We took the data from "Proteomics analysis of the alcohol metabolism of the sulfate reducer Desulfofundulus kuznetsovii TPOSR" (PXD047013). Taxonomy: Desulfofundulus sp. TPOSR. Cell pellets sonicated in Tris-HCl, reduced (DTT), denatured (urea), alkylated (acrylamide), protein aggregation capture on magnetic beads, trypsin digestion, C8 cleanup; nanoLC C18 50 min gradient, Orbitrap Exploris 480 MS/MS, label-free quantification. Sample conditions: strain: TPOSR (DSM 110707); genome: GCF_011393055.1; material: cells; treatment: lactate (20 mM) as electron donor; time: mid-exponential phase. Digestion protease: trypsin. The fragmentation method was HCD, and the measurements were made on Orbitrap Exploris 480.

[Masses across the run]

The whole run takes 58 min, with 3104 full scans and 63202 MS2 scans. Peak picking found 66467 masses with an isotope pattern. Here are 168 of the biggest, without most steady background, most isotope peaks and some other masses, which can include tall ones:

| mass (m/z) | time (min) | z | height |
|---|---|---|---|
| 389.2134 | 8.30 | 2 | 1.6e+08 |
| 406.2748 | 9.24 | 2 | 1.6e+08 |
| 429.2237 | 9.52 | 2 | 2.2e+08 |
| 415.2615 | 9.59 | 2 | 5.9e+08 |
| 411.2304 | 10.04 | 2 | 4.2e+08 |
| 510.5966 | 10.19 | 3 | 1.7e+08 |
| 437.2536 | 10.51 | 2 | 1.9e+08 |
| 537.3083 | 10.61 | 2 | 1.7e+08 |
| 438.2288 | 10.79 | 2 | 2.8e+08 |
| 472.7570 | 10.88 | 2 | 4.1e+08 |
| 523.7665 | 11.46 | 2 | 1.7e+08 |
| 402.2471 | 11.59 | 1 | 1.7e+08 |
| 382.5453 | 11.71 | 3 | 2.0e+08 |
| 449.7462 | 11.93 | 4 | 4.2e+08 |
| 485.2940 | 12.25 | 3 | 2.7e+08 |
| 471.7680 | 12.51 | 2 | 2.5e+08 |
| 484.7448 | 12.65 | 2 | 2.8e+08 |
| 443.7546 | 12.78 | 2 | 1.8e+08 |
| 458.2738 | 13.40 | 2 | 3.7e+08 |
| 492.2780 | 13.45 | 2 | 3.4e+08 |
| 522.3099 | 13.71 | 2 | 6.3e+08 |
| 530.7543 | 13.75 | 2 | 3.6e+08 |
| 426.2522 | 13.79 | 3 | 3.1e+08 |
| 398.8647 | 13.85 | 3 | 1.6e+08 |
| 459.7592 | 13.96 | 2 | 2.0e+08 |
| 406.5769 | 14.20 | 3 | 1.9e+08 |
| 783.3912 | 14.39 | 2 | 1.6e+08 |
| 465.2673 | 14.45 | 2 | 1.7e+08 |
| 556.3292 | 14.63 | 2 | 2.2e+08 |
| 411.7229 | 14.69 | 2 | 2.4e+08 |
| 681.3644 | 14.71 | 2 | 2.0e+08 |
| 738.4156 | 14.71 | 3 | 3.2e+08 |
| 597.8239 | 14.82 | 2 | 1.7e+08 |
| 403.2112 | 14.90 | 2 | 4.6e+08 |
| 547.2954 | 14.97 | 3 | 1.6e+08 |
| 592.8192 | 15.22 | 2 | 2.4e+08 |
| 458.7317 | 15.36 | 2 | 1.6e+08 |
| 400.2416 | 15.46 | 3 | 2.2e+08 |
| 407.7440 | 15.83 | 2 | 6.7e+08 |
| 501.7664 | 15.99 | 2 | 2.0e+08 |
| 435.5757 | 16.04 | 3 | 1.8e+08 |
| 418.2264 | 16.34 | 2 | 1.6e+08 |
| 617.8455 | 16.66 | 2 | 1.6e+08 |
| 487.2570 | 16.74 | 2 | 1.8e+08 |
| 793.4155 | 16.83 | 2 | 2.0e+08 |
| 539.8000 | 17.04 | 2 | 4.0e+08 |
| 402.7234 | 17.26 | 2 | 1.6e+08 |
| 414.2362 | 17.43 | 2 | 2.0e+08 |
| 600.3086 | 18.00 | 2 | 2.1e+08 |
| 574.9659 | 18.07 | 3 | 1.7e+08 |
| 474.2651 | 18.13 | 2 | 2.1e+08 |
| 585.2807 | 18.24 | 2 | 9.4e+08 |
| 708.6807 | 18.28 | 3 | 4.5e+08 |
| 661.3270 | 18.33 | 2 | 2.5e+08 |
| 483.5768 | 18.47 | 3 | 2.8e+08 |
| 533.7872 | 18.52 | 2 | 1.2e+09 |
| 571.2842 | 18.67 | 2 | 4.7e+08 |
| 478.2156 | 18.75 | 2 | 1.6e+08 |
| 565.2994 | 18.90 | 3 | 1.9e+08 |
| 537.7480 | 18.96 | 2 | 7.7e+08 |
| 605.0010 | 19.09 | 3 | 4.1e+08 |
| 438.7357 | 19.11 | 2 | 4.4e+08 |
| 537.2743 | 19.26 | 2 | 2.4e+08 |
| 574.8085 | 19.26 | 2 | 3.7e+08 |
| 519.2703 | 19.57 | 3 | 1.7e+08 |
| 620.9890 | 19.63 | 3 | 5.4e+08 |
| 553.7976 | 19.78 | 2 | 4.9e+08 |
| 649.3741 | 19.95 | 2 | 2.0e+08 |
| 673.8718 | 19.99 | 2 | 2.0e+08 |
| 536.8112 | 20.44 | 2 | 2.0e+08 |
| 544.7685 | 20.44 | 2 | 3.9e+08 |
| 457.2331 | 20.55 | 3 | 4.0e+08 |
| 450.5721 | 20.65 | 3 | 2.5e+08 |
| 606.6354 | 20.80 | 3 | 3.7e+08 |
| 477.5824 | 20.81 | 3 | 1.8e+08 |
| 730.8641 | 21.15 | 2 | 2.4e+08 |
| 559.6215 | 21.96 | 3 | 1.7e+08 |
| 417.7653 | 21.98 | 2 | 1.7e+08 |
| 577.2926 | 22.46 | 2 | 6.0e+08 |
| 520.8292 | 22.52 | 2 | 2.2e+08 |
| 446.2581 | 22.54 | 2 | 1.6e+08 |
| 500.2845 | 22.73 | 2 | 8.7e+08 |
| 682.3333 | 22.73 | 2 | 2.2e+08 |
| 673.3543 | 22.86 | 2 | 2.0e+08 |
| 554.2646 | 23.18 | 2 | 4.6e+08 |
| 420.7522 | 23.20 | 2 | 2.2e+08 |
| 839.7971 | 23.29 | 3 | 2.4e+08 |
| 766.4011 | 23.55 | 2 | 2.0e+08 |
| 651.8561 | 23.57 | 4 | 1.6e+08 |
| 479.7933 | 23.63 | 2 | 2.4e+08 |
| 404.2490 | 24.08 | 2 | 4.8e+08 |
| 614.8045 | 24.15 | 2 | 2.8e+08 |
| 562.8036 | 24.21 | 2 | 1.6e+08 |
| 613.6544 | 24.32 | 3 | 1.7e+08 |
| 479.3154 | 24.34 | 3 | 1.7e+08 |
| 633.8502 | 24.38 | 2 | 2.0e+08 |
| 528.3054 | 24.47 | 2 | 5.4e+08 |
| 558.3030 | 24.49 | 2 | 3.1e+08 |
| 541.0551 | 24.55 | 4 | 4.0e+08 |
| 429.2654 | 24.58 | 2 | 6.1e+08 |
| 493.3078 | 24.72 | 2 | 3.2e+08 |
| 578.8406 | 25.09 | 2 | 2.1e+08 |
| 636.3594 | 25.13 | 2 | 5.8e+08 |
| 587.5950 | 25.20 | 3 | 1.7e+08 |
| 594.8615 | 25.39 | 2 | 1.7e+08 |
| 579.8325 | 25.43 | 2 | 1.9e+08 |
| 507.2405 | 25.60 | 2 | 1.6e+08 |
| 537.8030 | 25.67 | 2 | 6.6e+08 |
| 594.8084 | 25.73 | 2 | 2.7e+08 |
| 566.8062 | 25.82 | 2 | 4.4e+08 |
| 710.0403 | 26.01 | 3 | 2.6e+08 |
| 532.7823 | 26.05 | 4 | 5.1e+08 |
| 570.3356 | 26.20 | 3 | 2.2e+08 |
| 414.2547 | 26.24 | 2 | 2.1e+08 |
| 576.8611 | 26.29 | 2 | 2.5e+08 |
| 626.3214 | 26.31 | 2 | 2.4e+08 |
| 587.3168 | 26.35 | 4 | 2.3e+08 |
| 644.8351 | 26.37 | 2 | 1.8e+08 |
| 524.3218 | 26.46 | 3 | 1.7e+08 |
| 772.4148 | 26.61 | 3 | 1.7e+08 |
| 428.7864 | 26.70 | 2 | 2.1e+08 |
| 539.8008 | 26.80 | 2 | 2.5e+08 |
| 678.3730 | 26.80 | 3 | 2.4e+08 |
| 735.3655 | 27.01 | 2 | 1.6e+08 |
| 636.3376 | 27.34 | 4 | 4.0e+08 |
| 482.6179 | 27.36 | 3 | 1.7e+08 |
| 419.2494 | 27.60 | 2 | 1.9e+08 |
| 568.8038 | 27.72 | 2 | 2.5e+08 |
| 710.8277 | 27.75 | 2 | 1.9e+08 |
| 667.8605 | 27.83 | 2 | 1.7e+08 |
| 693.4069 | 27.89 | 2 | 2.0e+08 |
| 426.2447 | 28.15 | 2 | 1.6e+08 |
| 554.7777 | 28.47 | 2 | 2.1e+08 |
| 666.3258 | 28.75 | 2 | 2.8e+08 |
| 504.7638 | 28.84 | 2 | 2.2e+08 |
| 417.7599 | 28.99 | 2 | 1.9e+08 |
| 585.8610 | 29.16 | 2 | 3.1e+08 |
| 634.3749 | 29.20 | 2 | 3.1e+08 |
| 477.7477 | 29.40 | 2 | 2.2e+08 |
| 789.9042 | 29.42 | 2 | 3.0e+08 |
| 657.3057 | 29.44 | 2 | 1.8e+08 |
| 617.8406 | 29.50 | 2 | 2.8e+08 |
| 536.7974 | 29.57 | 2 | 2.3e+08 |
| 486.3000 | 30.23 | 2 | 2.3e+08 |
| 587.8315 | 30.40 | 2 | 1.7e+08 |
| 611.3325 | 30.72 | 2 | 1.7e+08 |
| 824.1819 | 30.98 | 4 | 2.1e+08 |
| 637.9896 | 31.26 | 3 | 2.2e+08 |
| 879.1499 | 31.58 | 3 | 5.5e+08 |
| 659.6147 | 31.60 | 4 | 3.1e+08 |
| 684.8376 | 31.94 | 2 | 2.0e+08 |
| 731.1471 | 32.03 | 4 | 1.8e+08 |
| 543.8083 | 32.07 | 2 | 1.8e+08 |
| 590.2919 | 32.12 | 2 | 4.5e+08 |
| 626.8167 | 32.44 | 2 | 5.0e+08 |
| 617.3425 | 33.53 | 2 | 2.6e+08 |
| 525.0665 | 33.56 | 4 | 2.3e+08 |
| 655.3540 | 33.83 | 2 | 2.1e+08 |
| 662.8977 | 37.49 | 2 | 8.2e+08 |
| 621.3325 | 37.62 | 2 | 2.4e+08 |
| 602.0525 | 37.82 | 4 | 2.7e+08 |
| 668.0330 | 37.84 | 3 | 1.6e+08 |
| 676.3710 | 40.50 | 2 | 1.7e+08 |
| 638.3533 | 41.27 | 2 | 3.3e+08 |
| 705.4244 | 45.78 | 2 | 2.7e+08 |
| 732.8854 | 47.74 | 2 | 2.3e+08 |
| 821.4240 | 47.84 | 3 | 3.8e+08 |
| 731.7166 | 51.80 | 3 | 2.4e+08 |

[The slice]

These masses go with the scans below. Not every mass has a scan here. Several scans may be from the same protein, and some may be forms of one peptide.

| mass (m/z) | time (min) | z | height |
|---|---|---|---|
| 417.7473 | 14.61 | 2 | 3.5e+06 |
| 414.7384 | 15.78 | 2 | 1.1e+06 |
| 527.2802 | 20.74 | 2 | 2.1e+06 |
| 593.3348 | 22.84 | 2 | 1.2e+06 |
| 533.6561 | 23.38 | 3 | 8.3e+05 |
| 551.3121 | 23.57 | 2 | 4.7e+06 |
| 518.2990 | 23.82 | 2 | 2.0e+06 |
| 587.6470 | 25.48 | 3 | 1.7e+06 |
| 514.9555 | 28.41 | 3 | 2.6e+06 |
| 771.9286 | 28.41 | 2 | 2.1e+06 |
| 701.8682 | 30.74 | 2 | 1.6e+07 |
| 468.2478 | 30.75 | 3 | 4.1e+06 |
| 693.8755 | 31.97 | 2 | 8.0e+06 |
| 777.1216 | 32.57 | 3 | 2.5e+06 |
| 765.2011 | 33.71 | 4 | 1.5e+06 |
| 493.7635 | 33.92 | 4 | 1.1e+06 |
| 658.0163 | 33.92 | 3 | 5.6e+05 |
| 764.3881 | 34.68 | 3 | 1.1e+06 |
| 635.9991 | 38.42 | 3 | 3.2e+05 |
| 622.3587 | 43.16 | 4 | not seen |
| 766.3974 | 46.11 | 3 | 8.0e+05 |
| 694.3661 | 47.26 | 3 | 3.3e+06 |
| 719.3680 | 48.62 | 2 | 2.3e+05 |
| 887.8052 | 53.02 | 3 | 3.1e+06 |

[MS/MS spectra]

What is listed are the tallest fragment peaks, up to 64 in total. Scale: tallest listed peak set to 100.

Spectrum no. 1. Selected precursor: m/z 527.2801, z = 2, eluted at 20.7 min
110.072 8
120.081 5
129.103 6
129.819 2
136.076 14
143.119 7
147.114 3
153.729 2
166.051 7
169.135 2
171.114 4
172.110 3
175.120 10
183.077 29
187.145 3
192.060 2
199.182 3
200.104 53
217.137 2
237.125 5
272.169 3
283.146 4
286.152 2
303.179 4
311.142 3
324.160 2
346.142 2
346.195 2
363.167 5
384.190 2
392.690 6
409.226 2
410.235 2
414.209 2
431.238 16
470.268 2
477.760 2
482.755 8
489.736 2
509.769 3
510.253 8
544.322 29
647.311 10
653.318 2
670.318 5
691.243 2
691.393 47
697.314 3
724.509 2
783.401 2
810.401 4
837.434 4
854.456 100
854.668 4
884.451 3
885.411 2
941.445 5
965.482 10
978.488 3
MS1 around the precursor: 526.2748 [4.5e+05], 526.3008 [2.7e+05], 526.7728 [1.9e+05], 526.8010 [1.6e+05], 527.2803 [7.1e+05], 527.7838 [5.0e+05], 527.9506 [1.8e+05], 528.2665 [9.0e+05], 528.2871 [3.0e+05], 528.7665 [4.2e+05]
Peptide: AQYFIQQR, very high, 99%
Fragment annotation:
110.072 8 none
120.081 5 F immonium
129.103 6 none
129.819 2 none
136.076 14 Y immonium
143.119 7 none
147.114 3 none
153.729 2 none
166.051 7 none
169.135 2 none
171.114 4 none
172.110 3 a2
175.120 10 y1
183.077 29 b2-NH3
187.145 3 none
192.060 2 none
199.182 3 none
200.104 53 b2
217.137 2 none
237.125 5 none
272.169 3 none
283.146 4 internal-YF-CO
286.152 2 y2-NH3
303.179 4 y2
311.142 3 internal-YF
324.160 2 none
346.142 2 b3-NH3
346.195 2 none
363.167 5 b3
384.190 2 none
392.690 6 none
409.226 2 none
410.235 2 none
414.209 2 y3-NH3
431.238 16 y3
470.268 2 none
477.760 2 none
482.755 8 none
489.736 2 none
509.769 3 none
510.253 8 none
544.322 29 y4
647.311 10 none
653.318 2 none
670.318 5 none
691.243 2 none
691.393 47 y5
697.314 3 none
724.509 2 none
783.401 2 none
810.401 4 none
837.434 4 y6-NH3
854.456 100 y6
854.668 4 none
884.451 3 none
885.411 2 none
941.445 5 none
965.482 10 y7-NH3
978.488 3 none

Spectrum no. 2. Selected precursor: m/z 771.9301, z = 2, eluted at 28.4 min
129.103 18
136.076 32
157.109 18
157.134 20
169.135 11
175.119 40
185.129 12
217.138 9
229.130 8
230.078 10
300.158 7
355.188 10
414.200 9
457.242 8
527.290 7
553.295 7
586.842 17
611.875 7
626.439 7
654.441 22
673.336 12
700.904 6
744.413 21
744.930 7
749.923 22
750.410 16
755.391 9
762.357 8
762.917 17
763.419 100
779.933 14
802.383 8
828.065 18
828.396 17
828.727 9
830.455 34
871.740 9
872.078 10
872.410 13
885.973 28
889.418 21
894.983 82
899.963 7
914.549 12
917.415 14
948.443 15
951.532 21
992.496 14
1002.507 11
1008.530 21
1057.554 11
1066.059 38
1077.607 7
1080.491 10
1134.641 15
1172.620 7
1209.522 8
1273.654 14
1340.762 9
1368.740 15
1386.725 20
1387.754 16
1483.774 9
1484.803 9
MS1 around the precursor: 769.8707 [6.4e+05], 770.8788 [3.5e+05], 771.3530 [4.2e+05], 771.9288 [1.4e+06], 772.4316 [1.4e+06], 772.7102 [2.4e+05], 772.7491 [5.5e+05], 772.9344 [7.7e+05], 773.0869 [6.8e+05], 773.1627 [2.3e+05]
Peptide: RITAVLPYYGYAR, very high, 99%
Fragment annotation:
129.103 18 none
136.076 32 Y immonium
157.109 18 y1-H2O
157.134 20 none
169.135 11 none
175.119 40 y1
185.129 12 none
217.138 9 none
229.130 8 y2-NH3
230.078 10 none
300.158 7 none
355.188 10 none
414.200 9 none
457.242 8 none
527.290 7 none
553.295 7 none
586.842 17 none
611.875 7 none
626.439 7 a6
654.441 22 b6
673.336 12 none
700.904 6 none
744.413 21 none
744.930 7 none
749.923 22 none
750.410 16 none
755.391 9 none
762.357 8 none
762.917 17 p-H2O++
763.419 100 p-NH3++
779.933 14 none
802.383 8 none
828.065 18 none
828.396 17 none
828.727 9 none
830.455 34 none
871.740 9 none
872.078 10 none
872.410 13 y7-NH3
885.973 28 none
889.418 21 y7
894.983 82 none
899.963 7 none
914.549 12 b8
917.415 14 none
948.443 15 none
951.532 21 none
992.496 14 none
1002.507 11 y8
1008.530 21 none
1057.554 11 none
1066.059 38 none
1077.607 7 b9
1080.491 10 none
1134.641 15 b10
1172.620 7 y10
1209.522 8 none
1273.654 14 y11
1340.762 9 none
1368.740 15 b12
1386.725 20 y12
1387.754 16 none
1483.774 9 none
1484.803 9 none

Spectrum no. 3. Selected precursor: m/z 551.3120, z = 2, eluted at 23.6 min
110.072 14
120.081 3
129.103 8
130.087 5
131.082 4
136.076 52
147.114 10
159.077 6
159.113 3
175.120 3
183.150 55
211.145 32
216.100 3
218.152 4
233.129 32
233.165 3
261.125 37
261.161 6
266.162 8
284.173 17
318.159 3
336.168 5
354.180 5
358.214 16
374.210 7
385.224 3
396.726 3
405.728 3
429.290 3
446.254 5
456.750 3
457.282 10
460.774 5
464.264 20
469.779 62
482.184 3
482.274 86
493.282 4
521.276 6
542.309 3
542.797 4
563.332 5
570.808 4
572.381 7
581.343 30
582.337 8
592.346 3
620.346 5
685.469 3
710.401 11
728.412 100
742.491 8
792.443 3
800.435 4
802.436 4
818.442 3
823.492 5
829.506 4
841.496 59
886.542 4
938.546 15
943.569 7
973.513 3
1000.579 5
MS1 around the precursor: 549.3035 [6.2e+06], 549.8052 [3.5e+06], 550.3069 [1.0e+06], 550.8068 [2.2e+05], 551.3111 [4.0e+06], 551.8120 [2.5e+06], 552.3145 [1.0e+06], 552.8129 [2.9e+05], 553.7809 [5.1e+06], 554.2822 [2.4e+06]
Peptide: YPIFVPTHK, very high, 99%
Fragment annotation:
110.072 14 H immonium
120.081 3 F immonium
129.103 8 y1-H2O
130.087 5 y1-NH3
131.082 4 none
136.076 52 Y immonium
147.114 10 y1
159.077 6 none
159.113 3 none
175.120 3 none
183.150 55 internal-PI-CO
211.145 32 internal-PI
216.100 3 none
218.152 4 none
233.129 32 a2
233.165 3 internal-IF-CO
261.125 37 b2
261.161 6 internal-IF
266.162 8 y2-H2O
284.173 17 y2
318.159 3 internal-PTH-H2O
336.168 5 internal-PTH
354.180 5 none
358.214 16 internal-PIF
374.210 7 b3
385.224 3 y3
396.726 3 none
405.728 3 none
429.290 3 none
446.254 5 none
456.750 3 none
457.282 10 internal-PIFV
460.774 5 y8-H2O++
464.264 20 y4-H2O
469.779 62 y8++
482.184 3 none
482.274 86 y4
493.282 4 a4
521.276 6 b4
542.309 3 p-H2O++
542.797 4 p-NH3++
563.332 5 y5-H2O
570.808 4 none
572.381 7 none
581.343 30 y5
582.337 8 none
592.346 3 none
620.346 5 b5
685.469 3 none
710.401 11 y6-H2O
728.412 100 y6
742.491 8 none
792.443 3 none
800.435 4 b7-H2O
802.436 4 none
818.442 3 b7
823.492 5 y7-H2O
829.506 4 none
841.496 59 y7
886.542 4 none
938.546 15 y8
943.569 7 none
973.513 3 none
1000.579 5 none

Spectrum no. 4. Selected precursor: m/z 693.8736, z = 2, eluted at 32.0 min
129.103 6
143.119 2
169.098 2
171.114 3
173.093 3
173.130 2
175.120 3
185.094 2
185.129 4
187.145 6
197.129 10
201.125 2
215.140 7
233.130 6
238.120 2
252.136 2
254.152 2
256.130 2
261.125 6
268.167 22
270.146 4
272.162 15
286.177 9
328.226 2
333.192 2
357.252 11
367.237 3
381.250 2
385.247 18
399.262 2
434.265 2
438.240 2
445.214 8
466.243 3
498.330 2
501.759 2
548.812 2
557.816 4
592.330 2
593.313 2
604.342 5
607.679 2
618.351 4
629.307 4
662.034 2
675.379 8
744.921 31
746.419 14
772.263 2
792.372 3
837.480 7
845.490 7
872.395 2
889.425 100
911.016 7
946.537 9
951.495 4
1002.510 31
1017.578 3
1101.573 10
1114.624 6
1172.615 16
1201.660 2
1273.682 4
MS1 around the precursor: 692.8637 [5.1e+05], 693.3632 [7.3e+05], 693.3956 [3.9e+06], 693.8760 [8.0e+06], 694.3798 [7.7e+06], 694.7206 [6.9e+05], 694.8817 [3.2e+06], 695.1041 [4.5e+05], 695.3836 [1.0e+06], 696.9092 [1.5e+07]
Relative to scan 2, the neutral mass is about 156.11 Da lighter. Shared peaks include that scan's y1, y7, y8 and y10. Moved by the same mass: scan 2's b6 to 498.330 (b5 here).
Peptide: ITAVLPYYGYAR, high, 90%
Fragment annotation:
129.103 6 none
143.119 2 internal-AV-CO
169.098 2 none
171.114 3 internal-AV
173.093 3 internal-TA
173.130 2 none
175.120 3 y1
185.094 2 none
185.129 4 none
187.145 6 a2
197.129 10 b2-H2O
201.125 2 none
215.140 7 b2
233.130 6 internal-PY-CO
238.120 2 none
252.136 2 none
254.152 2 internal-TAV-H2O
256.130 2 none
261.125 6 internal-PY
268.167 22 b3-H2O
270.146 4 none
272.162 15 internal-TAV
286.177 9 b3
328.226 2 none
333.192 2 none
357.252 11 a4
367.237 3 b4-H2O
381.250 2 internal-AVLP
385.247 18 b4
399.262 2 none
434.265 2 none
438.240 2 none
445.214 8 y7++
466.243 3 y4
498.330 2 b5
501.759 2 y8++
548.812 2 none
557.816 4 none
592.330 2 none
593.313 2 none
604.342 5 none
607.679 2 none
618.351 4 none
629.307 4 y5
662.034 2 none
675.379 8 none
744.921 31 none
746.419 14 none
772.263 2 none
792.372 3 y6
837.480 7 none
845.490 7 none
872.395 2 y7-NH3
889.425 100 y7
911.016 7 none
946.537 9 none
951.495 4 none
1002.510 31 y8
1017.578 3 none
1101.573 10 y9
1114.624 6 none
1172.615 16 y10
1201.660 2 none
1273.682 4 none

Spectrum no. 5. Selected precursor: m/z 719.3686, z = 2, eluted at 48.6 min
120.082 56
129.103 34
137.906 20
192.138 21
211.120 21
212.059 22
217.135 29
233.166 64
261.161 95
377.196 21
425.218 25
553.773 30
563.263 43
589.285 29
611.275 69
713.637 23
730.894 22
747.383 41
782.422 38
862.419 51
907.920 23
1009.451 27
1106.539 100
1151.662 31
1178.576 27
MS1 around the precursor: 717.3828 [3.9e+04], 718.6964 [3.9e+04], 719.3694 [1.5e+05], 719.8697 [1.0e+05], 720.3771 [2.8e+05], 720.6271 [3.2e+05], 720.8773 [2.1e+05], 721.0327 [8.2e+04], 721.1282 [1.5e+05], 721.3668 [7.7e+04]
Peptide: FLAPFDALADAMR, very high, 99%
Fragment annotation:
120.082 56 F immonium
129.103 34 none
137.906 20 none
192.138 21 none
211.120 21 none
212.059 22 none
217.135 29 none
233.166 64 a2
261.161 95 b2
377.196 21 y3
425.218 25 none
553.773 30 y10++
563.263 43 y5
589.285 29 y11++
611.275 69 none
713.637 23 none
730.894 22 none
747.383 41 y7
782.422 38 none
862.419 51 y8
907.920 23 none
1009.451 27 none
1106.539 100 y10
1151.662 31 none
1178.576 27 none

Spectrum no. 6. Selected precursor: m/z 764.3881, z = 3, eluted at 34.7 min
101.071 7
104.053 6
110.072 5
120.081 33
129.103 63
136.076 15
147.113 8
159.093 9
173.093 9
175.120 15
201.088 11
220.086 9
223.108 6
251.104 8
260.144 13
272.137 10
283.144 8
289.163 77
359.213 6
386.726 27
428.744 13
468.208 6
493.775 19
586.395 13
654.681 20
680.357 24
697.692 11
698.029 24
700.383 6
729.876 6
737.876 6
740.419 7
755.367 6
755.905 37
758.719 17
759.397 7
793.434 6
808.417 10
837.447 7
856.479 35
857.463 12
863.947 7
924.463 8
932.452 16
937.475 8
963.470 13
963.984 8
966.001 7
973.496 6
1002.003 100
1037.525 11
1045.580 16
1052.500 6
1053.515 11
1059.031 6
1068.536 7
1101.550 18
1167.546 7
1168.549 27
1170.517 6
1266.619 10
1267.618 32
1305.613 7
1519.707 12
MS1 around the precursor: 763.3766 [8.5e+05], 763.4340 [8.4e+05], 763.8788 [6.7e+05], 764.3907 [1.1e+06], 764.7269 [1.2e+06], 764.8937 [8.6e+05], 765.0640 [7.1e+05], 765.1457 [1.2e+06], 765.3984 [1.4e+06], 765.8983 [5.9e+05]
Peptide: AEEAFIRDFPEVDVLRDNR, high, 90%
Fragment annotation:
101.071 7 none
104.053 6 none
110.072 5 none
120.081 33 F immonium
129.103 63 none
136.076 15 none
147.113 8 none
159.093 9 none
173.093 9 a2
175.120 15 y1
201.088 11 b2
220.086 9 none
223.108 6 none
251.104 8 none
260.144 13 none
272.137 10 y2-NH3
283.144 8 none
289.163 77 y2
359.213 6 none
386.726 27 y6++
428.744 13 none
468.208 6 none
493.775 19 y8++
586.395 13 none
654.681 20 y16+++
680.357 24 y11++
697.692 11 y17+++
698.029 24 y17+++ 13C
700.383 6 none
729.876 6 none
737.876 6 y12++
740.419 7 none
755.367 6 none
755.905 37 none
758.719 17 p-NH3+++
759.397 7 none
793.434 6 none
808.417 10 none
837.447 7 none
856.479 35 none
857.463 12 none
863.947 7 y14-NH3++
924.463 8 none
932.452 16 b8
937.475 8 none
963.470 13 none
963.984 8 none
966.001 7 none
973.496 6 none
1002.003 100 b17++
1037.525 11 y17-NH3++
1045.580 16 none
1052.500 6 none
1053.515 11 none
1059.031 6 b18++
1068.536 7 none
1101.550 18 y18-H2O++
1167.546 7 none
1168.549 27 none
1170.517 6 none
1266.619 10 none
1267.618 32 none
1305.613 7 b11
1519.707 12 b13

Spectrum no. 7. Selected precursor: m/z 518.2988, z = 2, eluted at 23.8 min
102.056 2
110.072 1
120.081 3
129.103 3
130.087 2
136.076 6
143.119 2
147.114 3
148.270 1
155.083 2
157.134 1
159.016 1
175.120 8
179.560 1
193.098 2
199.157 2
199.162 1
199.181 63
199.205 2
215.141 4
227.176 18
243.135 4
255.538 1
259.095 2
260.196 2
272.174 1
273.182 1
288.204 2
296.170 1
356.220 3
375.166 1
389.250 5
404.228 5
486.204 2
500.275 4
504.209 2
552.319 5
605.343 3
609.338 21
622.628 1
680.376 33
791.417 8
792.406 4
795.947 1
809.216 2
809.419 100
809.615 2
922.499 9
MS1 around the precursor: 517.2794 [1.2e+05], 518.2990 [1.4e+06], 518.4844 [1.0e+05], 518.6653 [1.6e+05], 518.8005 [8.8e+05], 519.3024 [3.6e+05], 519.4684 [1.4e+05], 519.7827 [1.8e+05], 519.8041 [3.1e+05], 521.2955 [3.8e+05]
Peptide: LIEAGYTVR[+14.0157], low, 40% / anything else, low, 60%
Fragment annotation:
102.056 2 E immonium
110.072 1 none
120.081 3 none
129.103 3 none
130.087 2 none
136.076 6 Y immonium
143.119 2 none
147.114 3 none
148.270 1 none
155.083 2 none
157.134 1 none
159.016 1 none
175.120 8 none
179.560 1 none
193.098 2 none
199.157 2 none
199.162 1 none
199.181 63 a2
199.205 2 none
215.141 4 internal-IE-CO
227.176 18 b2
243.135 4 internal-IE
255.538 1 none
259.095 2 none
260.196 2 none
272.174 1 none
273.182 1 none
288.204 2 y2
296.170 1 y5-H2O++
356.220 3 b3
375.166 1 none
389.250 5 y3
404.228 5 none
486.204 2 none
500.275 4 none
504.209 2 none
552.319 5 y4
605.343 3 none
609.338 21 y5
622.628 1 none
680.376 33 y6
791.417 8 none
792.406 4 none
795.947 1 none
809.216 2 none
809.419 100 y7
809.615 2 none
922.499 9 y8

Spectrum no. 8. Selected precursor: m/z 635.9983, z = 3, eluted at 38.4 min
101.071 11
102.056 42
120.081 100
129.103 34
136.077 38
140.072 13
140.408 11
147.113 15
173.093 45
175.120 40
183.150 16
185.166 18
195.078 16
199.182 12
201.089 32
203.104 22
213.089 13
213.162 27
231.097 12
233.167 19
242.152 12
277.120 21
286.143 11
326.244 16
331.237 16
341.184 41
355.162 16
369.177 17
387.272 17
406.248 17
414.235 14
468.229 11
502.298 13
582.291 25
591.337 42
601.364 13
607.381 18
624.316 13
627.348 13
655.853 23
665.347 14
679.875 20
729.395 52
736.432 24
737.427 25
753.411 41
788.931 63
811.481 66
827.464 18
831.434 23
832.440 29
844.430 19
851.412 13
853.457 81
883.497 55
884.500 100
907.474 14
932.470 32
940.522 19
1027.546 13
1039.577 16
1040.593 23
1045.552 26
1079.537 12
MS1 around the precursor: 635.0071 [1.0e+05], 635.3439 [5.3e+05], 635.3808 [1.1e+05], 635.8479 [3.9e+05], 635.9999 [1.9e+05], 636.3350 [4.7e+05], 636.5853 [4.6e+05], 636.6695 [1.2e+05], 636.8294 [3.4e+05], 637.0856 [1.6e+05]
Peptide: AEEAFIRDFPEVDVLR, very high, 99%
Fragment annotation:
101.071 11 none
102.056 42 E immonium
120.081 100 F immonium
129.103 34 none
136.077 38 none
140.072 13 none
140.408 11 none
147.113 15 none
173.093 45 a2
175.120 40 y1
183.150 16 none
185.166 18 none
195.078 16 none
199.182 12 none
201.089 32 b2
203.104 22 none
213.089 13 none
213.162 27 none
231.097 12 none
233.167 19 none
242.152 12 none
277.120 21 none
286.143 11 none
326.244 16 none
331.237 16 none
341.184 41 none
355.162 16 none
369.177 17 none
387.272 17 y3
406.248 17 none
414.235 14 y7++
468.229 11 none
502.298 13 y4
582.291 25 none
591.337 42 none
601.364 13 y5
607.381 18 none
624.316 13 none
627.348 13 none
655.853 23 none
665.347 14 none
679.875 20 y11++
729.395 52 none
736.432 24 none
737.427 25 none
753.411 41 y12++
788.931 63 y13++
811.481 66 none
827.464 18 y7
831.434 23 none
832.440 29 none
844.430 19 none
851.412 13 none
853.457 81 y14++
883.497 55 none
884.500 100 none
907.474 14 none
932.470 32 none
940.522 19 none
1027.546 13 none
1039.577 16 none
1040.593 23 none
1045.552 26 none
1079.537 12 none

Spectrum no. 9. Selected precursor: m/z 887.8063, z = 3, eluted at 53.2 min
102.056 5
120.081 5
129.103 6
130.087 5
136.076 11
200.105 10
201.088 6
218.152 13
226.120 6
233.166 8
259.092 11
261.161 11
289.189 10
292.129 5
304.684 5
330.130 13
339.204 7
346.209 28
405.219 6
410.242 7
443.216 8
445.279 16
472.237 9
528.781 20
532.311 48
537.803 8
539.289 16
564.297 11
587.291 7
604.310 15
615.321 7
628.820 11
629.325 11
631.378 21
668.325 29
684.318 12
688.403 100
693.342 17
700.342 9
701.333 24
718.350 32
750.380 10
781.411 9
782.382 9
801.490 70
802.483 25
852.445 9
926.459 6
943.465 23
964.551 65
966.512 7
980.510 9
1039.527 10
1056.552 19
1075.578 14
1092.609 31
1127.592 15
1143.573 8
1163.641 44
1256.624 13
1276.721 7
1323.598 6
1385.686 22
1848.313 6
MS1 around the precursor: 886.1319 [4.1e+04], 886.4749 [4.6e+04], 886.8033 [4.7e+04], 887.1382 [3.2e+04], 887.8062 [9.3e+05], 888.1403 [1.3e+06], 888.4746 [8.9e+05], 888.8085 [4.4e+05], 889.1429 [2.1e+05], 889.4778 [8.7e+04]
Peptide: IFTGNANPQLAEEIAQYLGVSVGAAK, very high, 99%
Fragment annotation:
102.056 5 E immonium
120.081 5 F immonium
129.103 6 y1-H2O
130.087 5 y1-NH3
136.076 11 Y immonium
200.105 10 internal-AQ
201.088 6 internal-AE
218.152 13 y2
226.120 6 internal-PQ
233.166 8 a2
259.092 11 internal-EE
261.161 11 b2
289.189 10 y3
292.129 5 internal-QY
304.684 5 none
330.130 13 internal-AEE
339.204 7 internal-PQL
346.209 28 y4
405.219 6 none
410.242 7 internal-PQLA
443.216 8 internal-LAEE
445.279 16 y5
472.237 9 none
528.781 20 none
532.311 48 y6
537.803 8 y11-H2O++
539.289 16 none
564.297 11 none
587.291 7 b6-NH3
604.310 15 b6
615.321 7 none
628.820 11 none
629.325 11 none
631.378 21 y7
668.325 29 internal-PQLAEE
684.318 12 none
688.403 100 y8
693.342 17 none
700.342 9 b7-H2O
701.333 24 b7-NH3
718.350 32 b7
750.380 10 none
781.411 9 none
782.382 9 none
801.490 70 y9
802.483 25 none
852.445 9 none
926.459 6 none
943.465 23 b9
964.551 65 y10
966.512 7 none
980.510 9 none
1039.527 10 b10-NH3
1056.552 19 b10
1075.578 14 y11-NH3
1092.609 31 y11
1127.592 15 b11
1143.573 8 none
1163.641 44 y12
1256.624 13 b12
1276.721 7 y13
1323.598 6 none
1385.686 22 b13
1848.313 6 none

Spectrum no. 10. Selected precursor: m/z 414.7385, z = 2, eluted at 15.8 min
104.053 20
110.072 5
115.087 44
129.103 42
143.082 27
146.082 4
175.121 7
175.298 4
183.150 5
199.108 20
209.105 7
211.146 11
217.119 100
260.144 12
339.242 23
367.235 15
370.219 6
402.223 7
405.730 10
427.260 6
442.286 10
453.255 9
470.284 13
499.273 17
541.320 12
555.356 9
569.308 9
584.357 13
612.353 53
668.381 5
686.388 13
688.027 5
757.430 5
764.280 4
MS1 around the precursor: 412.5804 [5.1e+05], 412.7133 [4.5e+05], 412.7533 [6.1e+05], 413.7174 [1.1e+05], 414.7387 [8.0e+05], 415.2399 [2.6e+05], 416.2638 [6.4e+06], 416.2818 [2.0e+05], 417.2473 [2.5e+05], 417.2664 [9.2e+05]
Peptide: AAMKPIPT, very high, 99%
Fragment annotation:
104.053 20 M immonium
110.072 5 none
115.087 44 a2
129.103 42 none
143.082 27 b2
146.082 4 none
175.121 7 none
175.298 4 none
183.150 5 internal-PI-CO
199.108 20 y2-H2O
209.105 7 none
211.146 11 internal-PI
217.119 100 y2
260.144 12 internal-MK
339.242 23 internal-KPI
367.235 15 none
370.219 6 y7-H2O++
402.223 7 b4
405.730 10 p-H2O++
427.260 6 y4
442.286 10 none
453.255 9 none
470.284 13 internal-MKPI
499.273 17 b5
541.320 12 none
555.356 9 y5
569.308 9 none
584.357 13 a6
612.353 53 b6
668.381 5 y6-H2O
686.388 13 y6
688.027 5 none
757.430 5 y7
764.280 4 none

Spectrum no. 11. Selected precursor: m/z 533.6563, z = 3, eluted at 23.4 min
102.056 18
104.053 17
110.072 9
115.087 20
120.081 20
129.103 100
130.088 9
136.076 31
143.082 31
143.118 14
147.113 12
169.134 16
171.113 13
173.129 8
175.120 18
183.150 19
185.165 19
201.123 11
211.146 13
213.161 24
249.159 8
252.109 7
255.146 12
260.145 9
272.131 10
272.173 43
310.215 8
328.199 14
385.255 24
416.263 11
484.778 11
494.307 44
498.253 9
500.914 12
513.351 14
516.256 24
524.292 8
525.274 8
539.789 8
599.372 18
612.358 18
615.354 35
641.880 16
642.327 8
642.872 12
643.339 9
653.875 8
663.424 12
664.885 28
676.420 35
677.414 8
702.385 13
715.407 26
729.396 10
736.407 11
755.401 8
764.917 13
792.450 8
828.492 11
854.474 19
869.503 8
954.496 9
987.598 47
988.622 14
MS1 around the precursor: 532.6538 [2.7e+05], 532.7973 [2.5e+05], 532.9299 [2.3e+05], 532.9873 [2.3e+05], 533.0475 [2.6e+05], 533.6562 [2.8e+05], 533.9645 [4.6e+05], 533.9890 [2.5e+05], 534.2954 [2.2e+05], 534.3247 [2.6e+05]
Relative to scan 10, the neutral mass is about 770.48 Da heavier. The peaks in common include that scan's b2 and b6. Shifted by that mass: that scan's y2 to 987.598 (y8 here).
Peptide: AAMKPIPTLYKPLR, very high, 98%
Fragment annotation:
102.056 18 none
104.053 17 M immonium
110.072 9 none
115.087 20 a2
120.081 20 none
129.103 100 none
130.088 9 none
136.076 31 Y immonium
143.082 31 b2
143.118 14 none
147.113 12 none
169.134 16 none
171.113 13 none
173.129 8 none
175.120 18 y1
183.150 19 none
185.165 19 none
201.123 11 none
211.146 13 none
213.161 24 none
249.159 8 none
252.109 7 none
255.146 12 none
260.145 9 none
272.131 10 none
272.173 43 none
310.215 8 none
328.199 14 none
385.255 24 y3
416.263 11 none
484.778 11 none
494.307 44 y8++
498.253 9 none
500.914 12 none
513.351 14 y4
516.256 24 none
524.292 8 none
525.274 8 none
539.789 8 none
599.372 18 y10++
612.358 18 b6
615.354 35 none
641.880 16 none
642.327 8 none
642.872 12 none
643.339 9 none
653.875 8 none
663.424 12 y11++
664.885 28 none
676.420 35 y5
677.414 8 none
702.385 13 none
715.407 26 none
729.396 10 none
736.407 11 none
755.401 8 none
764.917 13 none
792.450 8 b8-H2O
828.492 11 none
854.474 19 none
869.503 8 none
954.496 9 none
987.598 47 y8
988.622 14 none

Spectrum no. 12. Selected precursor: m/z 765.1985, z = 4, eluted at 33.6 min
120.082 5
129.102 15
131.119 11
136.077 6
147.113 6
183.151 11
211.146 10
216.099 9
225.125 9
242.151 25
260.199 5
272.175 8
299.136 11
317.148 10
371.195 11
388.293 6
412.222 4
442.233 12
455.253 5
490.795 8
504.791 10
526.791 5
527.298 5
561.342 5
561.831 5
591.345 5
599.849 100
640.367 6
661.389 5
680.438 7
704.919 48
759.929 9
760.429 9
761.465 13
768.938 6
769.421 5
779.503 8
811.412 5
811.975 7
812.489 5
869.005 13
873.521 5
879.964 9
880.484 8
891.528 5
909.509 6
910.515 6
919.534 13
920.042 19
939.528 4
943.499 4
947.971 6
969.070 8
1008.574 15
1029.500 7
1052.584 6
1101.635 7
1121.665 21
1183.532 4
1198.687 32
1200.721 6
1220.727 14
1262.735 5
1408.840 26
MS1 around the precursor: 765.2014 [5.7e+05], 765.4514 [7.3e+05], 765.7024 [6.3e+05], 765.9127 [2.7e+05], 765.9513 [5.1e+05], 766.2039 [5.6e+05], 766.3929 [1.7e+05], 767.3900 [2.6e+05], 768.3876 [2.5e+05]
Peptide: LQEAPIKEVLVTNTIPIPPEKMIDKIK, very high, 99%
Fragment annotation:
120.082 5 none
129.102 15 y1-H2O
131.119 11 none
136.077 6 none
147.113 6 y1
183.151 11 internal-PI-CO
211.146 10 internal-PI
216.099 9 internal-TN
225.125 9 b2-NH3
242.151 25 b2
260.199 5 y2
272.175 8 none
299.136 11 internal-TNT-H2O
317.148 10 internal-TNT
371.195 11 b3
388.293 6 y3
412.222 4 none
442.233 12 b4
455.253 5 b8++
490.795 8 none
504.791 10 b9++
526.791 5 none
527.298 5 none
561.342 5 b10++
561.831 5 none
591.345 5 y10-NH3++
599.849 100 y10++
640.367 6 none
661.389 5 b12++
680.438 7 internal-PIKEVL
704.919 48 y12++
759.929 9 b14-H2O++
760.429 9 b14-NH3++
761.465 13 y13++
768.938 6 b14++
769.421 5 none
779.503 8 none
811.412 5 none
811.975 7 y14++
812.489 5 none
869.005 13 y15++
873.521 5 none
879.964 9 none
880.484 8 none
891.528 5 none
909.509 6 b8
910.515 6 y16-H2O++
919.534 13 y16++
920.042 19 y16++ 13C
939.528 4 none
943.499 4 none
947.971 6 none
969.070 8 y17++
1008.574 15 b9
1029.500 7 none
1052.584 6 none
1101.635 7 y9
1121.665 21 b10
1183.532 4 none
1198.687 32 y10
1200.721 6 none
1220.727 14 b11
1262.735 5 none
1408.840 26 y12

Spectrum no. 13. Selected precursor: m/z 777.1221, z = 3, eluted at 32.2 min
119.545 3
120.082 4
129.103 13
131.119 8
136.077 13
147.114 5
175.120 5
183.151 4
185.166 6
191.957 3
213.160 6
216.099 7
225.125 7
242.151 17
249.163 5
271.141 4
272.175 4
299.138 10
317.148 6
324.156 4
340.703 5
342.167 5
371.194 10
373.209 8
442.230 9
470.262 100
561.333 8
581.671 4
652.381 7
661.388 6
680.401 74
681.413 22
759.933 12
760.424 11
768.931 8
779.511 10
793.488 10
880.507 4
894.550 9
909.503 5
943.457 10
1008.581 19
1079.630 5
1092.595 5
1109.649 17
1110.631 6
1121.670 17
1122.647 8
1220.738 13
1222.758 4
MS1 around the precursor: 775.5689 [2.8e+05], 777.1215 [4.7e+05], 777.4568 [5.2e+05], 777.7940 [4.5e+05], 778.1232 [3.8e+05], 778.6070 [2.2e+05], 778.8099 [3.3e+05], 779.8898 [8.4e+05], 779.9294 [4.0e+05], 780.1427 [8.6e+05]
Against scan 12, this peptide measures about 728.42 Da lighter. Shared peaks include that scan's b8, b9, b10, b10++, b11, b12++, b14++ and y1. Shifted by that mass, divided by the ion's charge: that scan's y9 to 373.209 (y3 here), y10 to 470.262 (y4 here), y12++ to 340.703 (y6++ here).
Peptide: LQEAPIKEVLVTNTIPIPPEK, very high, 99%
Fragment annotation:
119.545 3 none
120.082 4 none
129.103 13 y1-H2O
131.119 8 none
136.077 13 none
147.114 5 y1
175.120 5 none
183.151 4 none
185.166 6 internal-VL-CO
191.957 3 none
213.160 6 internal-VL
216.099 7 internal-TN
225.125 7 b2-NH3
242.151 17 b2
249.163 5 none
271.141 4 none
272.175 4 none
299.138 10 internal-TNT-H2O
317.148 6 internal-TNT
324.156 4 internal-PPE
340.703 5 y6++
342.167 5 none
371.194 10 b3
373.209 8 y3
442.230 9 b4
470.262 100 y4
561.333 8 b10++
581.671 4 none
652.381 7 b12-H2O++
661.388 6 b12++
680.401 74 y6
681.413 22 none
759.933 12 b14-H2O++
760.424 11 b14-NH3++
768.931 8 b14++
779.511 10 none
793.488 10 y7
880.507 4 none
894.550 9 none
909.503 5 b8
943.457 10 none
1008.581 19 b9
1079.630 5 none
1092.595 5 y10-NH3
1109.649 17 none
1110.631 6 none
1121.670 17 b10
1122.647 8 none
1220.738 13 b11
1222.758 4 none

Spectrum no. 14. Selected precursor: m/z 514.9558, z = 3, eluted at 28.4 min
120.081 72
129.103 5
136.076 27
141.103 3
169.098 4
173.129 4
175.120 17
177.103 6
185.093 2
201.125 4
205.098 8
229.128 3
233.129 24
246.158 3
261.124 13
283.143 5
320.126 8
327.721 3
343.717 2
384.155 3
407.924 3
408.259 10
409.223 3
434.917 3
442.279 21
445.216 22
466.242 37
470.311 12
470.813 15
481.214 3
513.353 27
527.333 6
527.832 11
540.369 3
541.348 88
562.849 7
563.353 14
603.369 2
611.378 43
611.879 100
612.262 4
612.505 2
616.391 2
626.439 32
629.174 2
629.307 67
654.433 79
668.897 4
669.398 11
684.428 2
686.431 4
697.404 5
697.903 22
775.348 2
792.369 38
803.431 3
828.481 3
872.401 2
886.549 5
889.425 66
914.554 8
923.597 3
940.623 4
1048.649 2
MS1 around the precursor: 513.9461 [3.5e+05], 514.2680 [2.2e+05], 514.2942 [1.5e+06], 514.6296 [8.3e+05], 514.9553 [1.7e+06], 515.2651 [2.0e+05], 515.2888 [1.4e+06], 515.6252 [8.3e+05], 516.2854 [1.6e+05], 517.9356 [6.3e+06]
Same neutral mass as scan 2, at another charge and at about the same time. The peaks in common include scan 2's b6, b8, y1 and y7.
Peptide: RITAVLPYYGYAR, very high, 99%
Fragment annotation:
120.081 72 none
129.103 5 none
136.076 27 Y immonium
141.103 3 none
169.098 4 none
173.129 4 none
175.120 17 y1
177.103 6 none
185.093 2 none
201.125 4 none
205.098 8 none
229.128 3 y2-NH3
233.129 24 internal-PY-CO
246.158 3 y2
261.124 13 internal-PY
283.143 5 none
320.126 8 none
327.721 3 b6++
343.717 2 none
384.155 3 internal-YYG
407.924 3 none
408.259 10 none
409.223 3 y3
434.917 3 none
442.279 21 b4
445.216 22 y7++
466.242 37 y4
470.311 12 none
470.813 15 none
481.214 3 internal-PYYG
513.353 27 a5
527.333 6 none
527.832 11 none
540.369 3 none
541.348 88 b5
562.849 7 none
563.353 14 none
603.369 2 none
611.378 43 none
611.879 100 none
612.262 4 none
612.505 2 none
616.391 2 none
626.439 32 a6
629.174 2 none
629.307 67 y5
654.433 79 b6
668.897 4 none
669.398 11 none
684.428 2 none
686.431 4 none
697.404 5 none
697.903 22 none
775.348 2 y6-NH3
792.369 38 y6
803.431 3 none
828.481 3 none
872.401 2 y7-NH3
886.549 5 none
889.425 66 y7
914.554 8 b8
923.597 3 none
940.623 4 none
1048.649 2 none

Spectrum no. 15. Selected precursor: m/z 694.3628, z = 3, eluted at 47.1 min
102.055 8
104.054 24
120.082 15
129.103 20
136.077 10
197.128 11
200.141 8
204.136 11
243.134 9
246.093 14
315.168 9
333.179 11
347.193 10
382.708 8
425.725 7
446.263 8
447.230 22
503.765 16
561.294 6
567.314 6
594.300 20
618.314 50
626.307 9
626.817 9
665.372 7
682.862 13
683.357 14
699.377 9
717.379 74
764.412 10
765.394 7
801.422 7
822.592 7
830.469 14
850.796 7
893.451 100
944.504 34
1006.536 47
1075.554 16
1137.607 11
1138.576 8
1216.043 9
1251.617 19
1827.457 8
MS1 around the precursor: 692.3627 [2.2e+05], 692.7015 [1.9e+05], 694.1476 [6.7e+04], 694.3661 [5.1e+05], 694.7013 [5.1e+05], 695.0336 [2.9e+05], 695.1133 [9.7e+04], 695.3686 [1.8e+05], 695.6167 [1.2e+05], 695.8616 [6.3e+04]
Peptide: RPEPNVAEIMNIVGDIEGK, very high, 99%
Fragment annotation:
102.055 8 E immonium
104.054 24 M immonium
120.082 15 none
129.103 20 y1-H2O
136.077 10 none
197.128 11 none
200.141 8 none
204.136 11 y2
243.134 9 internal-EI
246.093 14 internal-MN
315.168 9 y3-H2O
333.179 11 y3
347.193 10 b6++
382.708 8 b7++
425.725 7 none
446.263 8 y4
447.230 22 b8++
503.765 16 b9++
561.294 6 y5
567.314 6 none
594.300 20 b5
618.314 50 y6
626.307 9 b11++
626.817 9 none
665.372 7 none
682.862 13 b12++
683.357 14 b12++ 13C
699.377 9 y7-H2O
717.379 74 y7
764.412 10 b7
765.394 7 none
801.422 7 y15++
822.592 7 none
830.469 14 y8
850.796 7 none
893.451 100 b8
944.504 34 y9
1006.536 47 b9
1075.554 16 y10
1137.607 11 none
1138.576 8 none
1216.043 9 none
1251.617 19 b11
1827.457 8 none

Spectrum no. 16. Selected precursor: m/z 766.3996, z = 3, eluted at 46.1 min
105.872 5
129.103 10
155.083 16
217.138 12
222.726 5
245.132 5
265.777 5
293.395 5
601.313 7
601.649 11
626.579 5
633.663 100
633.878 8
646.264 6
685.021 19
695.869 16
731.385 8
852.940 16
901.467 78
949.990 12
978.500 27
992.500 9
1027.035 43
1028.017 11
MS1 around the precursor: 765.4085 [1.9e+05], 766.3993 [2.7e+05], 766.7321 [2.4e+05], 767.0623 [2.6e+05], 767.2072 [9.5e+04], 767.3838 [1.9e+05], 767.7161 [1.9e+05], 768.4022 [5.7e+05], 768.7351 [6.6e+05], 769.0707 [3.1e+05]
Peptide: MLPGPPGWAPWFSEISVGGRR, high, 90%
Fragment annotation:
105.872 5 none
129.103 10 none
155.083 16 internal-PG
217.138 12 a2
222.726 5 none
245.132 5 b2
265.777 5 none
293.395 5 none
601.313 7 none
601.649 11 none
626.579 5 none
633.663 100 none
633.878 8 none
646.264 6 none
685.021 19 y19+++
695.869 16 y12++
731.385 8 y13++
852.940 16 y15++
901.467 78 y16++
949.990 12 y17++
978.500 27 y18++
992.500 9 none
1027.035 43 y19++
1028.017 11 none

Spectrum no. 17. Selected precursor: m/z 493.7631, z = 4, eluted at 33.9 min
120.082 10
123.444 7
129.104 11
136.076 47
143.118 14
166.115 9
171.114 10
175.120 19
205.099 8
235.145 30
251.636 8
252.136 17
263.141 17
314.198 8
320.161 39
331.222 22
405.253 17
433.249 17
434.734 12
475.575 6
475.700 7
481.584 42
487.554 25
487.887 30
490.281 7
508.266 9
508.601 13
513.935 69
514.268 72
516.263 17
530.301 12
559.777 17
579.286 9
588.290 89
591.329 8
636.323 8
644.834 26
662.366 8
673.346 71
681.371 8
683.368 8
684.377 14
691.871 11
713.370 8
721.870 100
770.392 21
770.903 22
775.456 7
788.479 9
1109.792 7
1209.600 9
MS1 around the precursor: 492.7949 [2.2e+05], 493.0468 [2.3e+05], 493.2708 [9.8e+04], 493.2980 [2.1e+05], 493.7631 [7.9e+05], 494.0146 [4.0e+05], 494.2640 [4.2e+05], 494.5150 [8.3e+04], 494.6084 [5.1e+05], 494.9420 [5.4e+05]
Peptide: VYGLPPGLGSYVHWDRR, very high, 99%
Fragment annotation:
120.082 10 none
123.444 7 none
129.104 11 none
136.076 47 Y immonium
143.118 14 internal-GL-CO
166.115 9 y2++
171.114 10 internal-GL
175.120 19 y1
205.099 8 none
235.145 30 a2
251.636 8 none
252.136 17 internal-PPG
263.141 17 b2
314.198 8 y2-NH3
320.161 39 b3
331.222 22 y2
405.253 17 a4
433.249 17 b4
434.734 12 y6++
475.575 6 none
475.700 7 none
481.584 42 y12+++
487.554 25 none
487.887 30 none
490.281 7 none
508.266 9 none
508.601 13 none
513.935 69 y13+++
514.268 72 y13+++ 13C
516.263 17 y7++
530.301 12 b5
559.777 17 y8++
579.286 9 y9-H2O++
588.290 89 y9++
591.329 8 none
636.323 8 y10-NH3++
644.834 26 y10++
662.366 8 none
673.346 71 y11++
681.371 8 none
683.368 8 none
684.377 14 b7
691.871 11 none
713.370 8 y12-NH3++
721.870 100 y12++
770.392 21 y13++
770.903 22 none
775.456 7 none
788.479 9 none
1109.792 7 none
1209.600 9 none

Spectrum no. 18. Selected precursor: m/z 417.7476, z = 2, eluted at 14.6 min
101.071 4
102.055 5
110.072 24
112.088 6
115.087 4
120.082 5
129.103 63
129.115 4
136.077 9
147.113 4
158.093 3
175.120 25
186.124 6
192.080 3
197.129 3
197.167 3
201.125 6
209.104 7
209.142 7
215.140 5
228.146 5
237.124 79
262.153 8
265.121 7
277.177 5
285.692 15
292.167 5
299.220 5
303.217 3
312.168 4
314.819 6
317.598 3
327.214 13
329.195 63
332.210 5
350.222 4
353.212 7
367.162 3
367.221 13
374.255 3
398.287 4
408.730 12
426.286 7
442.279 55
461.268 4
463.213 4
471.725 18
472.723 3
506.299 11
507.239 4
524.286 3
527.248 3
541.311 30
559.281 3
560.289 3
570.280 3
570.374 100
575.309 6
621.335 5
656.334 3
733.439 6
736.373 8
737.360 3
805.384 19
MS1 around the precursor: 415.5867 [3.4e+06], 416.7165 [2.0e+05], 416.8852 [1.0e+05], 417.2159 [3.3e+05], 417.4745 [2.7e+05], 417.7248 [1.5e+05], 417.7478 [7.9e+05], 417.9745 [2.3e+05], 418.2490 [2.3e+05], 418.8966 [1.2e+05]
Peptide: TYKLPGR, very high, 99%
Fragment annotation:
101.071 4 none
102.055 5 none
110.072 24 none
112.088 6 R-NH3 immonium
115.087 4 none
120.082 5 none
129.103 63 none
129.115 4 R immonium
136.077 9 Y immonium
147.113 4 none
158.093 3 y1-NH3
175.120 25 y1
186.124 6 none
192.080 3 none
197.129 3 none
197.167 3 none
201.125 6 none
209.104 7 none
209.142 7 none
215.140 5 none
228.146 5 none
237.124 79 a2
262.153 8 none
265.121 7 b2
277.177 5 y5-NH3++
285.692 15 y5++
292.167 5 internal-YK
299.220 5 none
303.217 3 none
312.168 4 y3-NH3
314.819 6 none
317.598 3 none
327.214 13 none
329.195 63 y3
332.210 5 none
350.222 4 none
353.212 7 none
367.162 3 none
367.221 13 y6++
374.255 3 none
398.287 4 none
408.730 12 none
426.286 7 none
442.279 55 y4
461.268 4 none
463.213 4 none
471.725 18 none
472.723 3 none
506.299 11 b4
507.239 4 none
524.286 3 none
527.248 3 none
541.311 30 none
559.281 3 none
560.289 3 none
570.280 3 none
570.374 100 y5
575.309 6 none
621.335 5 none
656.334 3 none
733.439 6 y6
736.373 8 none
737.360 3 none
805.384 19 none

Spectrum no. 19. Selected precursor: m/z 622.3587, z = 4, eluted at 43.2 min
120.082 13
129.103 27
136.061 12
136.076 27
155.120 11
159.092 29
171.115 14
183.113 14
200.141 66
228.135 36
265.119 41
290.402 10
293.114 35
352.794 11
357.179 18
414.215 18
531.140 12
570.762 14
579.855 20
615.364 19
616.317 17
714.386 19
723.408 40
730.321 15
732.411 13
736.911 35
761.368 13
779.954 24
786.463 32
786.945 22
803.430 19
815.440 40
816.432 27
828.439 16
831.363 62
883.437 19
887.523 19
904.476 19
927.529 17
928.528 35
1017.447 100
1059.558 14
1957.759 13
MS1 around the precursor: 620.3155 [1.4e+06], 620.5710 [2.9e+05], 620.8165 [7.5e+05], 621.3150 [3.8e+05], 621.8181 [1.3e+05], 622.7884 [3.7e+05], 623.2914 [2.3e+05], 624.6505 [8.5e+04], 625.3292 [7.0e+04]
Peptide: KVIMIDDIIDTAGTITQGAAALKK, high, 90%
Fragment annotation:
120.082 13 none
129.103 27 y1-H2O
136.061 12 none
136.076 27 none
155.120 11 none
159.092 29 none
171.115 14 none
183.113 14 none
200.141 66 none
228.135 36 b4-NH3++
265.119 41 none
290.402 10 none
293.114 35 none
352.794 11 none
357.179 18 none
414.215 18 none
531.140 12 none
570.762 14 none
579.855 20 y12++
615.364 19 y13++
616.317 17 none
714.386 19 y15-H2O++
723.408 40 y15++
730.321 15 none
732.411 13 none
736.911 35 none
761.368 13 none
779.954 24 y16++
786.463 32 none
786.945 22 none
803.430 19 none
815.440 40 b7
816.432 27 none
828.439 16 none
831.363 62 none
883.437 19 none
887.523 19 y9
904.476 19 none
927.529 17 none
928.528 35 b8
1017.447 100 none
1059.558 14 none
1957.759 13 none

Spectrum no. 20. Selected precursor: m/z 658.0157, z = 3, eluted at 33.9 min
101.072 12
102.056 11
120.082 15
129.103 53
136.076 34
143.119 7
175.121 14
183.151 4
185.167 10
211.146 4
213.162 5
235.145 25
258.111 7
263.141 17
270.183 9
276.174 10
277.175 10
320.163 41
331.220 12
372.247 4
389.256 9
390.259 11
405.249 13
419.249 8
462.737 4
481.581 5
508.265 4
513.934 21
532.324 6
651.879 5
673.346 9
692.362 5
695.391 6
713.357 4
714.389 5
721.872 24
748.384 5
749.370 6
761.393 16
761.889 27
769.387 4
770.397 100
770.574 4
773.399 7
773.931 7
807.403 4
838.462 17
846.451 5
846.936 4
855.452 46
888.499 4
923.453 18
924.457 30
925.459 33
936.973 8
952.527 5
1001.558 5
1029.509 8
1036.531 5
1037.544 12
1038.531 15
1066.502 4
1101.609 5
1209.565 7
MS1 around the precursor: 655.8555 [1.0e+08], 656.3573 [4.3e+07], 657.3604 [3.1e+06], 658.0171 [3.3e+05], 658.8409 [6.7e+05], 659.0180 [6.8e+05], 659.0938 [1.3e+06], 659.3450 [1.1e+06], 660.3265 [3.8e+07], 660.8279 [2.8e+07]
Same neutral mass as scan 17, in a different charge state and at about the same time. Shared peaks include that scan's b2, b3, y1, y2, y11++, y12++ and y13++.
Peptide: VYGLPPGLGSYVHWDRR, very high, 99%
Fragment annotation:
101.072 12 none
102.056 11 none
120.082 15 none
129.103 53 none
136.076 34 Y immonium
143.119 7 none
175.121 14 y1
183.151 4 internal-LP-CO
185.167 10 none
211.146 4 internal-LP
213.162 5 none
235.145 25 a2
258.111 7 none
263.141 17 b2
270.183 9 none
276.174 10 none
277.175 10 none
320.163 41 b3
331.220 12 y2
372.247 4 none
389.256 9 none
390.259 11 none
405.249 13 none
419.249 8 none
462.737 4 none
481.581 5 none
508.265 4 none
513.934 21 none
532.324 6 none
651.879 5 none
673.346 9 y11++
692.362 5 none
695.391 6 none
713.357 4 y12-NH3++
714.389 5 none
721.872 24 y12++
748.384 5 none
749.370 6 none
761.393 16 y13-H2O++
761.889 27 y13-NH3++
769.387 4 y5
770.397 100 y13++
770.574 4 none
773.399 7 none
773.931 7 none
807.403 4 none
838.462 17 none
846.451 5 y15-H2O++
846.936 4 y15-NH3++
855.452 46 y15++
888.499 4 none
923.453 18 none
924.457 30 none
925.459 33 none
936.973 8 none
952.527 5 none
1001.558 5 none
1029.509 8 none
1036.531 5 none
1037.544 12 none
1038.531 15 none
1066.502 4 none
1101.609 5 none
1209.565 7 none

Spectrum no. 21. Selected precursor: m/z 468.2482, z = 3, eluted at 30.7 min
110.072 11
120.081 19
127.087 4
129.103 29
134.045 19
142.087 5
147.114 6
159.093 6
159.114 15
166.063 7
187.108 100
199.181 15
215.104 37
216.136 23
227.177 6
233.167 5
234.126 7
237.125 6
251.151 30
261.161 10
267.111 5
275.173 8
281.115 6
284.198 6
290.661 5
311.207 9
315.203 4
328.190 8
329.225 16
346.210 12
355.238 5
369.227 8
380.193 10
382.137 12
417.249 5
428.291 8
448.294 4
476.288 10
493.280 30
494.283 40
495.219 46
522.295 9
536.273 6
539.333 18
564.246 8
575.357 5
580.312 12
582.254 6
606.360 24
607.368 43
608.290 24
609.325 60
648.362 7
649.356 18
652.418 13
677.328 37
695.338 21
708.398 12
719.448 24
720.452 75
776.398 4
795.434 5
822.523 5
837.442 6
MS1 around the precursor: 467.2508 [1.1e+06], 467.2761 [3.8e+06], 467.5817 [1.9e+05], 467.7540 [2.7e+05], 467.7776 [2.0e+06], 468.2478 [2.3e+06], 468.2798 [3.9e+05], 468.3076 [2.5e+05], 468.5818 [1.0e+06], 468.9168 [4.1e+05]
Peptide: IHEDLSVSKLFD, very high, 99%
Fragment annotation:
110.072 11 H immonium
120.081 19 F immonium
127.087 4 none
129.103 29 none
134.045 19 y1
142.087 5 none
147.114 6 none
159.093 6 none
159.114 15 none
166.063 7 none
187.108 100 none
199.181 15 none
215.104 37 none
216.136 23 none
227.177 6 none
233.167 5 none
234.126 7 none
237.125 6 none
251.151 30 b2
261.161 10 none
267.111 5 none
275.173 8 none
281.115 6 y2
284.198 6 none
290.661 5 none
311.207 9 none
315.203 4 internal-VSK
328.190 8 none
329.225 16 none
346.210 12 none
355.238 5 none
369.227 8 none
380.193 10 b3
382.137 12 internal-HED
417.249 5 none
428.291 8 internal-VSKL
448.294 4 none
476.288 10 internal-SKLF
493.280 30 none
494.283 40 none
495.219 46 b4
522.295 9 y4
536.273 6 none
539.333 18 none
564.246 8 none
575.357 5 none
580.312 12 none
582.254 6 none
606.360 24 none
607.368 43 none
608.290 24 none
609.325 60 y5
648.362 7 none
649.356 18 none
652.418 13 none
677.328 37 b6-H2O
695.338 21 b6
708.398 12 y6
719.448 24 none
720.452 75 none
776.398 4 b7-H2O
795.434 5 y7
822.523 5 none
837.442 6 none
Probable co-eluting peptide: DVLIFAGAK/2 at m/z 467.28, with 147.114 = y1; 215.104 = b2; 275.173 = y3; 328.190 = b3; 346.210 = y4; 493.280 = y5; 606.360 = y6; 719.448 = y7

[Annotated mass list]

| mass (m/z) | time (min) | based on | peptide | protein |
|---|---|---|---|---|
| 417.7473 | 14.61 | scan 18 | TYKLPGR | Uroporphyrinogen decarboxylase (A0A6N7IS02) |
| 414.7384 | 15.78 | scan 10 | AAMKPIPT | aroC |
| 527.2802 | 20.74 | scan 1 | AQYFIQQR | prs |
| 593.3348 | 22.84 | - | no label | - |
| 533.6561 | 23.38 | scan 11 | AAMKPIPTLYKPLR | aroC |
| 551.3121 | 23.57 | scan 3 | YPIFVPTHK | Uroporphyrinogen decarboxylase (A0A6N7IS02) |
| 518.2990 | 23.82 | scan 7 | LIEAGYTVR[+14.0157] (only a guess) | Uroporphyrinogen decarboxylase (A0A6N7IS02), if the peptide is right |
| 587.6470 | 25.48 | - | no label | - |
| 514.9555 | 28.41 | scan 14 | RITAVLPYYGYAR | prs |
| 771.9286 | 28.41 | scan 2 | RITAVLPYYGYAR | prs |
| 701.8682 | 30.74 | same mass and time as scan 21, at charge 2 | IHEDLSVSKLFD | prs |
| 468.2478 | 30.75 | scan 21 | IHEDLSVSKLFD | prs |
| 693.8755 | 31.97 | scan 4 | ITAVLPYYGYAR | prs |
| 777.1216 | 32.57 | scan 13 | LQEAPIKEVLVTNTIPIPPEK | prs |
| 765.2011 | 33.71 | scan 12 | LQEAPIKEVLVTNTIPIPPEKMIDKIK | prs |
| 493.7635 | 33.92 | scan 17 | VYGLPPGLGSYVHWDRR | aroC |
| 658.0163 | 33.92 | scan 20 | VYGLPPGLGSYVHWDRR | aroC |
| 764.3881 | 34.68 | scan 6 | AEEAFIRDFPEVDVLRDNR | Uroporphyrinogen decarboxylase (A0A6N7IS02) |
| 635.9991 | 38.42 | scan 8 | AEEAFIRDFPEVDVLR | Uroporphyrinogen decarboxylase (A0A6N7IS02) |
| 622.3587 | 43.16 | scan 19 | KVIMIDDIIDTAGTITQGAAALKK | prs |
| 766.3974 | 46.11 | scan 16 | MLPGPPGWAPWFSEISVGGRR | prs |
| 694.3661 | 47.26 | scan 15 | RPEPNVAEIMNIVGDIEGK | prs |
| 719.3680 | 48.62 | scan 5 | FLAPFDALADAMR | Uroporphyrinogen decarboxylase (A0A6N7IS02) |
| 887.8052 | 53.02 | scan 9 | IFTGNANPQLAEEIAQYLGVSVGAAK | prs |

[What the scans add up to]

- Scans 1, 2, 4, 9, 12, 13, 14, 15, 16, 19 and 21: 10 peptides of Ribose-phosphate pyrophosphokinase (prs, A0A1M6CUL5, Desulfofundulus thermosubterraneus). These scans cover residues 1-21, 30-55, 108-120, 176-183, 218-260, 283-309 and 324-335 of its 335 residues.
- Scans 3, 5, 6, 8 and 18: 5 peptides of Uroporphyrinogen decarboxylase (GFC01_10595, A0A6N7IS02, Desulfofundulus thermobenzoicus). These scans cover residues 59-77, 90-96, 187-199 and 240-248 of its 454 residues. Scan 7 may belong here too.
- Scans 10, 11, 17 and 20: 3 peptides of Chorismate synthase (aroC, A0A1M6GF16, Desulfofundulus thermosubterraneus). These scans cover residues 281-297 and 367-380 of its 449 residues.